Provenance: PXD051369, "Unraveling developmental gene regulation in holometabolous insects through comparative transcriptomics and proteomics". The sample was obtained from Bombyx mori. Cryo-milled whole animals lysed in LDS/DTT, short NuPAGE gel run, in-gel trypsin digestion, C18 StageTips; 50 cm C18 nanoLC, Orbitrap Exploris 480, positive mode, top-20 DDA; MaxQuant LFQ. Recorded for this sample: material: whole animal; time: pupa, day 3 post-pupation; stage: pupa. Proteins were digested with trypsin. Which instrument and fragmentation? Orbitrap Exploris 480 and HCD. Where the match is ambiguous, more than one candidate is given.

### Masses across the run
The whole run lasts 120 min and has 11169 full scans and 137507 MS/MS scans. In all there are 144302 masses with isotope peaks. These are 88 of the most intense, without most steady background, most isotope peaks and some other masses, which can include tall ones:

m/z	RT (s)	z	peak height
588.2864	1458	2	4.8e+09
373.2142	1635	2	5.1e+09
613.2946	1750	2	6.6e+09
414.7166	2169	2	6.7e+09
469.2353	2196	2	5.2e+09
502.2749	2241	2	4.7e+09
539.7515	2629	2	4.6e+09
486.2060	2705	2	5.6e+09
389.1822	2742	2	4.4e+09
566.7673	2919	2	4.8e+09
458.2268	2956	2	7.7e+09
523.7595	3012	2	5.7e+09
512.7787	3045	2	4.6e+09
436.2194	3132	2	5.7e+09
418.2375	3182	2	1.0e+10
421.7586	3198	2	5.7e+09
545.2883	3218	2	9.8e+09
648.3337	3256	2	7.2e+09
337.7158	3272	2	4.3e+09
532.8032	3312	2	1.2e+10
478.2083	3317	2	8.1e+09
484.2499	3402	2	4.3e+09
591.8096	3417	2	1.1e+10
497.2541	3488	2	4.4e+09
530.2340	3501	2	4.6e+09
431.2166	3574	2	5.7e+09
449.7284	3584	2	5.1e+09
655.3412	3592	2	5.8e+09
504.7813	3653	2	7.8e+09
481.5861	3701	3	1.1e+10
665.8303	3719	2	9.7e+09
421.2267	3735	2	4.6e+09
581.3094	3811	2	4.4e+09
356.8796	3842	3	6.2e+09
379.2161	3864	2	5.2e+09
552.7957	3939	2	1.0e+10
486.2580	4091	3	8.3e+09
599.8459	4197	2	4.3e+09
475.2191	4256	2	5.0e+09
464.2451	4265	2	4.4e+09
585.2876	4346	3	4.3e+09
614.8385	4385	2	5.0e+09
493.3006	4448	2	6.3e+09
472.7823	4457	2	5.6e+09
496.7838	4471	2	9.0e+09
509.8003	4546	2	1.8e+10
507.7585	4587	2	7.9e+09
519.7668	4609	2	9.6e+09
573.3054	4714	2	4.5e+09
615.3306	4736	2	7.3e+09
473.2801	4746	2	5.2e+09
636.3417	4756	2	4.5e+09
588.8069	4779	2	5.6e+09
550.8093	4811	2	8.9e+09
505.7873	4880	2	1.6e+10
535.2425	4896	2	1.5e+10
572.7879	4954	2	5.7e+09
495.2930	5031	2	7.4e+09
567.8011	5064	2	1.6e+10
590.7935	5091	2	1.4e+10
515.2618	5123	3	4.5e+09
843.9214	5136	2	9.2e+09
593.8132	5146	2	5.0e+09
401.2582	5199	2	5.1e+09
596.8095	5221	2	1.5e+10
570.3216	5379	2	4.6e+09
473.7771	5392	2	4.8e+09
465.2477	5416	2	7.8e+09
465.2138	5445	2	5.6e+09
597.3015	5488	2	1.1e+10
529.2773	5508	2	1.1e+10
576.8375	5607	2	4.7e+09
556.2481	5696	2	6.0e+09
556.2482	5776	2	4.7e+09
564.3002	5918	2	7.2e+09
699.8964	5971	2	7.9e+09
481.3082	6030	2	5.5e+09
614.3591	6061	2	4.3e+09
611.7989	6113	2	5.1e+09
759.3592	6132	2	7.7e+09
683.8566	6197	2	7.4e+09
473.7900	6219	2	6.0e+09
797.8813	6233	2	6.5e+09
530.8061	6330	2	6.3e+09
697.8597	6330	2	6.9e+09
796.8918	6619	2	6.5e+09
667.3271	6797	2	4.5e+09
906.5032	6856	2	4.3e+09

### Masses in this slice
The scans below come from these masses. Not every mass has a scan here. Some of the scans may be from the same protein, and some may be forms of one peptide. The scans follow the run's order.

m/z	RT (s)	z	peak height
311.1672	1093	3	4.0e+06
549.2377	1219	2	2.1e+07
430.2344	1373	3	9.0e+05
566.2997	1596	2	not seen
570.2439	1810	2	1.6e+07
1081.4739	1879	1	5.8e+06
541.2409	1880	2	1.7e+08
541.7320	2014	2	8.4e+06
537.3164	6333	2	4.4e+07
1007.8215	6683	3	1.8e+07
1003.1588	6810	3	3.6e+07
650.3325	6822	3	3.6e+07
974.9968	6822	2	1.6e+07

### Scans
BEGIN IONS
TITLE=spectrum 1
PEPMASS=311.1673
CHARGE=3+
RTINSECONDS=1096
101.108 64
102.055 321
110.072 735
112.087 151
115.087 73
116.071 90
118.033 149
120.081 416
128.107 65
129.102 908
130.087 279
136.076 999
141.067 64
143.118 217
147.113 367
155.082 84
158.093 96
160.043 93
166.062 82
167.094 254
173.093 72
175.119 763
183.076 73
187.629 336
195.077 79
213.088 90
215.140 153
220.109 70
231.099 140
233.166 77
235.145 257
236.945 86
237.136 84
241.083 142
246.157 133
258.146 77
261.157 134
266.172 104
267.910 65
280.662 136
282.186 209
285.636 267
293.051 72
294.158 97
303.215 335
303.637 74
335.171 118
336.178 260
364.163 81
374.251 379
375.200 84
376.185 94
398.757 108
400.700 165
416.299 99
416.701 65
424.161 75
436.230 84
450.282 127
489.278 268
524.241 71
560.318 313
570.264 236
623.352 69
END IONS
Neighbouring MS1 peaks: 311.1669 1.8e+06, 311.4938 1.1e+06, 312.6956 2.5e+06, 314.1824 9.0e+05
Fragment ions:
y(1) +R	175.119
y(2) +K	303.215
y(3) +A	374.251
y(3) 2+	187.629
y(4) +D	489.278
y(5) +A	560.318
y(5) 2+	280.662
y(1)-NH3	158.093
y(6)-H2O 2+	336.178
y(7)-H2O 2+	400.700
a(2)	215.140
immonium K	101.108
immonium E	102.055
immonium R-NH3	112.087
Likeliest peptide: LEEADAKR (confidence 99%)

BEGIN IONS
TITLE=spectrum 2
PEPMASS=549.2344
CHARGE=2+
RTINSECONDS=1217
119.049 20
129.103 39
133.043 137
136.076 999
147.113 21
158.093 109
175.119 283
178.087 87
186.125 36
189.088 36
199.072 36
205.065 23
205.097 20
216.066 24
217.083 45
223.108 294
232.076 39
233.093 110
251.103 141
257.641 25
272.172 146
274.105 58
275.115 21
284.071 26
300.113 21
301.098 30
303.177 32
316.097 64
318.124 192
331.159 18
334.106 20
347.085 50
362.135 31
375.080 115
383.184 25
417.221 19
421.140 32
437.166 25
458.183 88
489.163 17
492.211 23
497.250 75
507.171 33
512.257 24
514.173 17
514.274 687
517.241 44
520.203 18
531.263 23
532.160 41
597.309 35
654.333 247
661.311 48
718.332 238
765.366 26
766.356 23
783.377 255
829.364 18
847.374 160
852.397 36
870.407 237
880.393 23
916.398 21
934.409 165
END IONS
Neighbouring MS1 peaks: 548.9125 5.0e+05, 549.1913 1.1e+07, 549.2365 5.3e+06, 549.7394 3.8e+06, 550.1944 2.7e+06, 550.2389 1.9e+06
Fragment ions:
y(1) +R	175.119
y(2) +Q	303.177
y(3) +N	417.221
y(4) +P	514.274
y(4) 2+	257.641
y(5) +M(ox)	661.311
y(5) 2+	331.159
y(6) +G	718.332
y(7) +E	847.374
y(8) +S	934.409
b(2) +YS	251.103
b(4) +EG	437.166
y(1)-NH3	158.093
y(4)-NH3	497.250
y(5)-CH4SO	597.309
y(6)-CH4SO	654.333
y(7)-CH4SO	783.377
y(7)-H2O	829.364
y(8)-CH4SO	870.407
y(8)-H2O	916.398
b(2)-H2O	233.093
b(3)-H2O	362.135
b(5)-CH4SO	520.203
a(2)	223.108
prec-CH4SO 2+	517.241
int(SE-CO)	189.088
int(SE-H2O)	199.072
int(GM(ox))	205.065
int(SE)	217.083
int(SEG)	274.105
int(EGM(ox)-H2O)	316.097
int(EGM(ox))	334.106
int(SEGM(ox))	421.140
immonium Y	136.076
Likeliest peptide: YSEGM(ox)PNQR (confidence 90%)

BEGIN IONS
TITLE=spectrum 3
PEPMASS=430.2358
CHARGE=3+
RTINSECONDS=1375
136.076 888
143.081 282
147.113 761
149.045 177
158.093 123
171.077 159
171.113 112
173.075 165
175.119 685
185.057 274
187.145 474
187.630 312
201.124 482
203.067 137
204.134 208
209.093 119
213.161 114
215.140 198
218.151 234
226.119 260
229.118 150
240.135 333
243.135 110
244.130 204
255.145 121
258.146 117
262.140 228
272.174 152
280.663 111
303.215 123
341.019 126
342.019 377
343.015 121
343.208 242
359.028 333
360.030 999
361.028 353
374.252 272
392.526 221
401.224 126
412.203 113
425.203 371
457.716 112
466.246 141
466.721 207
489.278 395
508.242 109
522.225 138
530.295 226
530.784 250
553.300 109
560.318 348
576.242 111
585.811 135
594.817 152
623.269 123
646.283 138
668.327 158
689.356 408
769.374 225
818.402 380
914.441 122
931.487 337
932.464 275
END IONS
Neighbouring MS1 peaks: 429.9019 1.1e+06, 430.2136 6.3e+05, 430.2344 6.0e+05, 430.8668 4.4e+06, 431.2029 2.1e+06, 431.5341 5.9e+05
Fragment ions:
y(1) +R	175.119
y(2) +K	303.215
y(3) +A	374.252
y(3) 2+	187.630
y(4) +D	489.278
y(5) +A	560.318
y(5) 2+	280.663
y(6) +E	689.356
y(7) +E	818.402
y(8) +L	931.487
y(8) 2+	466.246
y(9) 2+ +K	530.295
y(10) 2+ +E	594.817
b(2) +VE	229.118
b(8)	914.441
y(1)-NH3	158.093
y(10)-H2O 2+	585.811
a(2)	201.124
Likeliest peptide: VEKLEEADAKR via the M+1 peak (confidence 99%)

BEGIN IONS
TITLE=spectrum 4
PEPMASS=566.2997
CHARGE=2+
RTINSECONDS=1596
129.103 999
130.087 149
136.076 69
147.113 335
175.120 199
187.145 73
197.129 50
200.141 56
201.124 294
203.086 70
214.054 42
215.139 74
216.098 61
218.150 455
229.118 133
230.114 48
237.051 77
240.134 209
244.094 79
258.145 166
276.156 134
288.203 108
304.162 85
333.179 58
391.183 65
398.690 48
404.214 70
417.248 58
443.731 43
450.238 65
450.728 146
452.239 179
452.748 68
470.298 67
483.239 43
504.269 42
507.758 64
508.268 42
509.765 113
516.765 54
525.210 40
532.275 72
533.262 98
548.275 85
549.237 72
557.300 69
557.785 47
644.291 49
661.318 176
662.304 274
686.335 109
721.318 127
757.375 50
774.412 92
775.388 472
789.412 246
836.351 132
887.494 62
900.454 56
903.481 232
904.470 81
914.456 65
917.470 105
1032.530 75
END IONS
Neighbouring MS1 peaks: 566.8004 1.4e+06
Fragment ions:
y(1) +K	147.113
y(2) +A	218.150
y(3) +D	333.179
y(4) +A	404.214
y(5) +E	533.262
y(6) +E	662.304
y(7) +L	775.388
y(8) +K	903.481
y(8) 2+	452.239
y(9) +E	1032.530
y(9) 2+	516.765
b(2) +VE	229.118
b(4) +KL	470.298
b(8)	914.456
y(1)-H2O	129.103
y(1)-NH3	130.087
y(2)-H2O	200.141
y(6)-H2O	644.291
y(7)-H2O	757.375
y(8)-NH3 2+	443.731
y(9)-H2O 2+	507.758
a(2)	201.124
prec-H2O 2+	557.300
prec-NH3 2+	557.785
int(EK-H2O)	240.134
int(EK)	258.145
Likeliest peptide: VEKLEEADAK (confidence 99%)
Apparently also in the isolation window: M(ox)M(ox)DGC(cam)LDEK [z=2] - y(2) 276.156, y(3) 391.183, y(4) 504.269, y(6) 721.318, y(7) 836.351

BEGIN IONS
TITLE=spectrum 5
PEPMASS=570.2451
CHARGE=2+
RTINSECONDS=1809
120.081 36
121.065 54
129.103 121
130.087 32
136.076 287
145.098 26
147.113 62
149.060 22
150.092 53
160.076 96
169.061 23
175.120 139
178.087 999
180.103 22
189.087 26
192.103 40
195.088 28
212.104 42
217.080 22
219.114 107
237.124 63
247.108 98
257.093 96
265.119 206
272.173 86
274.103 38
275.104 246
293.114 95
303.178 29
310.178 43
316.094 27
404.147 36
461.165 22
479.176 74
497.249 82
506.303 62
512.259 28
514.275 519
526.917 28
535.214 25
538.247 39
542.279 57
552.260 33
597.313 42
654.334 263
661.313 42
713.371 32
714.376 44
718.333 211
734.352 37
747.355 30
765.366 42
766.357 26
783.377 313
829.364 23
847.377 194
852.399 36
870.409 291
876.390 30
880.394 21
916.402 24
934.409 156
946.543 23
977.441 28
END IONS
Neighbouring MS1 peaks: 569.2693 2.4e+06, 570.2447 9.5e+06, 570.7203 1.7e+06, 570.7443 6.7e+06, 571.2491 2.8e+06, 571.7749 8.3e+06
Against scan 2, this peptide measures about 42.02 Da heavier. Recurring here: that scan's y(1), y(2), y(4), y(5), y(6), y(7) and y(8). Moved by the same mass: that scan's b(4) to 479.176.
Fragment ions:
y(1) +R	175.120
y(2) +Q	303.178
y(4) +PN	514.275
y(5) +M(ox)	661.313
y(6) +G	718.333
y(7) +E	847.377
y(8) +S	934.409
b(2) +(ac)-YS	293.114
b(4) +EG	479.176
y(4)-NH3	497.249
y(5)-CH4SO	597.313
y(6)-CH4SO	654.334
y(7)-CH4SO	783.377
y(7)-H2O	829.364
y(8)-CH4SO	870.409
y(8)-H2O	916.402
b(2)-H2O	275.104
b(3)-H2O	404.147
b(4)-H2O	461.165
a(1)	178.087
a(2)	265.119
prec-CH4SO 2+	538.247
int(PN)	212.104
int(SEG)	274.103
immonium Y	136.076
Likeliest peptide: (ac)-YSEGM(ox)PNQR (confidence 85%)

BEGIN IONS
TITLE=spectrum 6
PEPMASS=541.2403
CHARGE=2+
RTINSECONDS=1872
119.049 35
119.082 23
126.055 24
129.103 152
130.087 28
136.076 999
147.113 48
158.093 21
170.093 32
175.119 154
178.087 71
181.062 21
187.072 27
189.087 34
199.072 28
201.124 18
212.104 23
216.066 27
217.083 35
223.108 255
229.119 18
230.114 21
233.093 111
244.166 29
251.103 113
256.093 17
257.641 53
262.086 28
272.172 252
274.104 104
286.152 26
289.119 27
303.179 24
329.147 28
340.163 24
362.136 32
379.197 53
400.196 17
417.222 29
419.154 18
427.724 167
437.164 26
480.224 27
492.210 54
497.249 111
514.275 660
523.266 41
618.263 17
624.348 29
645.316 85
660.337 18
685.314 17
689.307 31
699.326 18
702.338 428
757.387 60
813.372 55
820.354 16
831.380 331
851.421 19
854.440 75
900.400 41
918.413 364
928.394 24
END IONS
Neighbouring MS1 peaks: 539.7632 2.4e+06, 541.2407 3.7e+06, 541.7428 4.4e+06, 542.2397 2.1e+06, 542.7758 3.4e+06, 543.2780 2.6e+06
Against scan 2, the neutral mass is about 15.99 Da lighter. Recurring here: that scan's b(2), b(4), y(1), y(2), y(3), y(4) and y(4) 2+. Moved by the same mass: scan 2's y(5) to 645.316, y(6) to 702.338, y(7) to 831.380, y(8) to 918.413.
Fragment ions:
y(1) +R	175.119
y(2) +Q	303.179
y(3) +N	417.222
y(4) +P	514.275
y(4) 2+	257.641
y(5) +M	645.316
y(6) +G	702.338
y(7) +E	831.380
y(8) +S	918.413
b(2) +YS	251.103
b(4) +EG	437.164
y(1)-NH3	158.093
y(2)-NH3	286.152
y(3)-NH3	400.196
y(4)-NH3	497.249
y(6)-NH3	685.314
y(7)-H2O	813.372
y(8)-H2O	900.400
b(2)-H2O	233.093
b(3)-H2O	362.136
b(4)-H2O	419.154
a(2)	223.108
int(EG)	187.072
int(SE-CO)	189.087
int(SE-H2O)	199.072
int(PN)	212.104
int(SE)	217.083
int(SEG-H2O)	256.093
int(SEG)	274.104
int(PNQ)	340.163
immonium Y	136.076
Likeliest peptide: YSEGMPNQR (confidence 99%)

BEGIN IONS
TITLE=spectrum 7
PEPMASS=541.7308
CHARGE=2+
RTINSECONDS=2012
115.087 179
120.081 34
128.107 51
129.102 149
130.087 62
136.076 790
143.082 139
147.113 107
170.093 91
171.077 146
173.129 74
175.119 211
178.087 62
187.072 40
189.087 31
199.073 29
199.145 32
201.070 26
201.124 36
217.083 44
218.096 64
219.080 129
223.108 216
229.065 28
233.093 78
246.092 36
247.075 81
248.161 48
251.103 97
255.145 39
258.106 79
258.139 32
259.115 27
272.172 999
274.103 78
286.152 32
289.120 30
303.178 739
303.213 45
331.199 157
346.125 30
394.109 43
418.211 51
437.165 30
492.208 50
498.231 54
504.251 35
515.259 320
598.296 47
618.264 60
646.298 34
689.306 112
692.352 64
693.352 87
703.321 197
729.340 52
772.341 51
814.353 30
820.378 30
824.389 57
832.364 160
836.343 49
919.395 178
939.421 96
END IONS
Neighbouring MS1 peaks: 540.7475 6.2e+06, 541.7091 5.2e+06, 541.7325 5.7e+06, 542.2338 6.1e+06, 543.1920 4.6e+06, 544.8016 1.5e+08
Relative to scan 6, the neutral mass is about 0.98 Da heavier. Shared peaks include scan 6's b(2), b(4), y(1) and y(2). Shifted by that mass: scan 6's y(4) to 515.259, y(5) to 646.298, y(6) to 703.321, y(7) to 832.364, y(8) to 919.395.
Fragment ions:
y(1) +R	175.119
y(2) +Q	303.178
y(4) +PN(deam)	515.259
y(5) +M	646.298
y(6) +G	703.321
y(7) +E	832.364
y(8) +S	919.395
b(2) +YS	251.103
b(4) +EG	437.165
y(2)-NH3	286.152
y(4)-NH3	498.231
y(7)-H2O	814.353
b(2)-H2O	233.093
a(2)	223.108
int(EG)	187.072
int(SE-CO)	189.087
int(SE-H2O)	199.073
int(SE)	217.083
int(SEG)	274.103
immonium Y	136.076
Likeliest peptide: YSEGMPN(deam)QR (confidence 99%)

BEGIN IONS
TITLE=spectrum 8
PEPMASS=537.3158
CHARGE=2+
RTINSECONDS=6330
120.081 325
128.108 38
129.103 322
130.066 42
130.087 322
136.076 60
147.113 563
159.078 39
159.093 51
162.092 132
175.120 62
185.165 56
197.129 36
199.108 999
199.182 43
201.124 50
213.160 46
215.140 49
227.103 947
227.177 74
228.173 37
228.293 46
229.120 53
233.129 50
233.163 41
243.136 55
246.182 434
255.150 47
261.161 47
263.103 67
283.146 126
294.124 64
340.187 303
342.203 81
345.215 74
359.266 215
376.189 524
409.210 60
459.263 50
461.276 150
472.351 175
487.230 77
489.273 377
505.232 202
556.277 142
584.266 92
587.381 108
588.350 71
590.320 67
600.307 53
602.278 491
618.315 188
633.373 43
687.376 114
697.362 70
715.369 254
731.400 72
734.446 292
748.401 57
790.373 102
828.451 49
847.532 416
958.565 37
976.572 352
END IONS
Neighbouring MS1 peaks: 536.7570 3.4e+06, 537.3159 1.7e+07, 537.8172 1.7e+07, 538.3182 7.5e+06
Fragment ions:
y(1) +K	147.113
y(2) +V	246.182
y(3) +I	359.266
y(4) +I	472.351
y(5) +D	587.381
y(6) +F	734.446
y(7) +L	847.532
y(8) +E	976.572
b(2) +PE	227.103
b(3) +L	340.187
b(5) +FD	602.278
b(6) +I	715.369
b(7) +I	828.451
y(1)-H2O	129.103
y(1)-NH3	130.087
y(2)-H2O	228.173
y(8)-H2O	958.565
b(6)-H2O	697.362
a(2)	199.108
a(6)	687.376
int(IV-CO)	185.165
int(II-CO)	199.182
int(DI-CO)	201.124
int(IV)	213.160
int(EL-CO)	215.140
int(II)	227.177
int(DI)	229.120
int(LF-CO)	233.163
int(EL)	243.136
int(LF)	261.161
int(FD)	263.103
int(DII)	342.203
int(LFD)	376.189
int(LFDI)	489.273
int(ELFD)	505.232
immonium F	120.081
Likeliest peptide: PELFDIIVK (confidence 99%)

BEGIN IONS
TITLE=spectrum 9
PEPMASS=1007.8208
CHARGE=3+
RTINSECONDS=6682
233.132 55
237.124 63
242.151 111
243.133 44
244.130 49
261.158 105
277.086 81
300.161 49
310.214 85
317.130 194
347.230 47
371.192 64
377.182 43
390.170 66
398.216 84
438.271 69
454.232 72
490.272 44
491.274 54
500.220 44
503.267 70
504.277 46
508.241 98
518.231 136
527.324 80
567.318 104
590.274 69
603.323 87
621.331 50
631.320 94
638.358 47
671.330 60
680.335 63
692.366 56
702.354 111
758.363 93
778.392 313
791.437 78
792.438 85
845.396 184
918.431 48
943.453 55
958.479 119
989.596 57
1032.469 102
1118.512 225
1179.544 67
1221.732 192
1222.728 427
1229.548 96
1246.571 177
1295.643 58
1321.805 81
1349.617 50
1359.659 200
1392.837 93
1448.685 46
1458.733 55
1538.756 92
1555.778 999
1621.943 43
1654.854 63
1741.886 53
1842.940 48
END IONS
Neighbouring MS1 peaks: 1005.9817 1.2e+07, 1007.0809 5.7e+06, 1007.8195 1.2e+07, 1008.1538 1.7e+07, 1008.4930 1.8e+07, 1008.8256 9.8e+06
Fragment ions:
y(2) +NK	261.158
y(3) +H	398.216
y(5) +C(cam)L	671.330
y(6) +S	758.363
y(7) +S	845.396
y(8) +L	958.479
y(9) +C(cam)	1118.512
y(10) +Q	1246.571
y(11) +L	1359.659
y(11) 2+	680.335
y(12) +V	1458.733
y(13) +P	1555.778
y(13) 2+	778.392
y(14) +V	1654.854
y(15) +S	1741.886
y(16) +T	1842.940
b(3) +AGL	242.151
b(4) +E	371.192
b(5) +M(ox)	518.231
b(6) +I	631.320
b(7) +A	702.354
b(9) +SE	918.431
b(10) +N	1032.469
b(11) +F	1179.544
y(2)-NH3	244.130
y(10)-NH3	1229.548
y(13)-NH3	1538.756
b(5)-CH4SO	454.232
b(5)-H2O	500.220
b(6)-CH4SO	567.318
b(7)-CH4SO	638.358
b(13)-H2O	1349.617
b(14)-H2O	1448.685
a(6)	603.323
int(LE)	243.133
int(EM(ox))	277.086
int(PVL)	310.214
int(LEM(ox))	390.170
int(PVLQ)	438.271
Likeliest peptide: AGLEM(ox)IASENFTSVPVLQC(cam)LSSC(cam)LHNK (confidence 99%)

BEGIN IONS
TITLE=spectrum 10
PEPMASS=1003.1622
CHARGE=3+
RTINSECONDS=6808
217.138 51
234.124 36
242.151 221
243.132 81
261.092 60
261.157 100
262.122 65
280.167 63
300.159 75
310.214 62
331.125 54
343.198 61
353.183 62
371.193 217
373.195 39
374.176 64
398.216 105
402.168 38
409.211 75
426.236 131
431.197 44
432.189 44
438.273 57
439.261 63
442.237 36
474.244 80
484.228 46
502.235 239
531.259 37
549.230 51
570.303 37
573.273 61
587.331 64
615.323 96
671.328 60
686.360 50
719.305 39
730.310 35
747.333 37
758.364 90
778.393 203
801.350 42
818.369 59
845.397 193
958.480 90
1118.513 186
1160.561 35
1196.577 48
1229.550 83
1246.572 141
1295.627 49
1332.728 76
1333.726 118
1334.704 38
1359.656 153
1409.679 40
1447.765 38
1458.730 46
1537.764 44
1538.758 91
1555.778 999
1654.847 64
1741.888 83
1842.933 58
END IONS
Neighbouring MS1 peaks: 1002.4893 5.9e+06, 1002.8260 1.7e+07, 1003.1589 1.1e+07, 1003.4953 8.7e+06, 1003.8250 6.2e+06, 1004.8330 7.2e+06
Fragment ions:
y(2) +NK	261.157
y(3) +H	398.216
y(5) +C(cam)L	671.328
y(6) +S	758.364
y(7) +S	845.397
y(8) +L	958.480
y(9) +C(cam)	1118.513
y(10) +Q	1246.572
y(11) +L	1359.656
y(12) +V	1458.730
y(13) +P	1555.778
y(13) 2+	778.393
y(14) +V	1654.847
y(15) +S	1741.888
y(16) +T	1842.933
y(20) 2+	1160.561
b(3) +AGL	242.151
b(4) +E	371.193
b(5) +M	502.235
b(6) +I	615.323
b(7) +A	686.360
y(10)-NH3	1229.550
y(13)-H2O	1537.764
y(13)-NH3	1538.758
b(4)-H2O	353.183
b(5)-H2O	484.228
a(4)	343.198
int(NF-CO)	234.124
int(EM)	261.092
int(NF)	262.122
int(GLE)	300.159
int(PVL)	310.214
int(SEN)	331.125
int(LEM)	374.176
int(GLEM)	431.197
int(PVLQ)	438.273
Likeliest peptide: AGLEMIASENFTSVPVLQC(cam)LSSC(cam)LHNK via the M+2 peak (confidence 98%)

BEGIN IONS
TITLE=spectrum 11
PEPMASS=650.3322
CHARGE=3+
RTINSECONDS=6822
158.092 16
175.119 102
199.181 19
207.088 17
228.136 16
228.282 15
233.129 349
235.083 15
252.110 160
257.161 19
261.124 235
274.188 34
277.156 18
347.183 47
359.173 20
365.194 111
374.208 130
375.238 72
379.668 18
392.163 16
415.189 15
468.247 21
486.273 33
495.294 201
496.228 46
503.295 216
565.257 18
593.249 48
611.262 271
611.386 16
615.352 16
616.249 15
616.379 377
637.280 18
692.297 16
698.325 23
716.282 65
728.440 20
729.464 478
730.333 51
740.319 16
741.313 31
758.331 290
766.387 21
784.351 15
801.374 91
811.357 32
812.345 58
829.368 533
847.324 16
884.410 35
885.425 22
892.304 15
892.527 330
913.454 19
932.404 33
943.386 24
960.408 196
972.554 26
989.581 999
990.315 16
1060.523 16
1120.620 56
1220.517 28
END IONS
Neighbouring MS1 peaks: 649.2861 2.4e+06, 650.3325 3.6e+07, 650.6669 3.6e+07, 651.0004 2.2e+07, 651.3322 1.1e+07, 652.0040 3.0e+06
Fragment ions:
y(1) +R	175.119
y(2) +V	274.188
y(3) +T	375.238
y(4) +Q	503.295
y(5) +I	616.379
y(6) +L	729.464
y(7) +Y	892.527
y(8) +P	989.581
y(8) 2+	495.294
y(9) +M	1120.620
b(2) +HN	252.110
b(3) +I	365.194
b(5) +MD	611.262
b(6) +F	758.331
b(6) 2+	379.668
b(7) +A	829.368
b(7) 2+	415.189
b(8) +M	960.408
b(10) +PY	1220.517
y(1)-NH3	158.092
y(2)-NH3	257.161
y(4)-NH3	486.273
y(8)-NH3	972.554
b(2)-NH3	235.083
b(3)-H2O	347.183
b(5)-H2O	593.249
b(6)-H2O	740.319
b(7)-H2O	811.357
b(7)-NH3	812.345
b(8)-NH3	943.386
a(6)	730.333
a(7)	801.374
int(NI)	228.136
int(PY-CO)	233.129
int(PY)	261.124
int(YL)	277.156
int(NIM)	359.173
int(PYL)	374.208
int(MPY)	392.163
int(PYLIQ)	615.352
Likeliest peptide: HNIMDFAMPYLIQTVR (confidence 99%)
Apparently also in the isolation window: RGEIYFFFYQQLLAR [z=3] - y(6) 728.440, b(6) 766.387, b(7) 913.454, b(8) 1060.523

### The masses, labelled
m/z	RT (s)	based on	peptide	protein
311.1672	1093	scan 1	LEEADAKR	Clathrin heavy chain (A0A8R2GAS2)
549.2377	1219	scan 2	YSEGM(ox)PNQR	Serine hydroxymethyltransferase (Q2F5L3)
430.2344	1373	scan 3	VEKLEEADAKR via the M+1 peak	Clathrin heavy chain (A0A8R2GAS2)
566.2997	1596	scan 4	VEKLEEADAK	Clathrin heavy chain (A0A8R2GAS2)
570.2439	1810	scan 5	(ac)-YSEGM(ox)PNQR	Serine hydroxymethyltransferase (Q2F5L3)
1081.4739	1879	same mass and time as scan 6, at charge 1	YSEGMPNQR	Serine hydroxymethyltransferase (Q2F5L3)
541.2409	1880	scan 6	YSEGMPNQR	Serine hydroxymethyltransferase (Q2F5L3)
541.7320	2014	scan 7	YSEGMPN(deam)QR	Serine hydroxymethyltransferase (Q2F5L3)
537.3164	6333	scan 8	PELFDIIVK	Serine hydroxymethyltransferase (Q2F5L3)
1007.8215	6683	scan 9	AGLEM(ox)IASENFTSVPVLQC(cam)LSSC(cam)LHNK	Serine hydroxymethyltransferase (Q2F5L3)
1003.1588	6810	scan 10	AGLEMIASENFTSVPVLQC(cam)LSSC(cam)LHNK via the M+2 peak	Serine hydroxymethyltransferase (Q2F5L3)
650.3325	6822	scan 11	HNIMDFAMPYLIQTVR	Clathrin heavy chain (A0A8R2GAS2)
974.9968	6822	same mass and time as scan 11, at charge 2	HNIMDFAMPYLIQTVR	Clathrin heavy chain (A0A8R2GAS2)

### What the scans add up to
- Scans 1, 3, 4 and 11: 4 peptides of Clathrin heavy chain (100233163, A0A8R2GAS2). These scans cover residues 1595-1610 and 1616-1626 of its 1681 residues.
- Scans 2, 5, 6, 7, 8, 9 and 10: 3 peptides of Serine hydroxymethyltransferase (692975, Q2F5L3). These scans cover residues 15-23 and 30-65 of its 465 residues.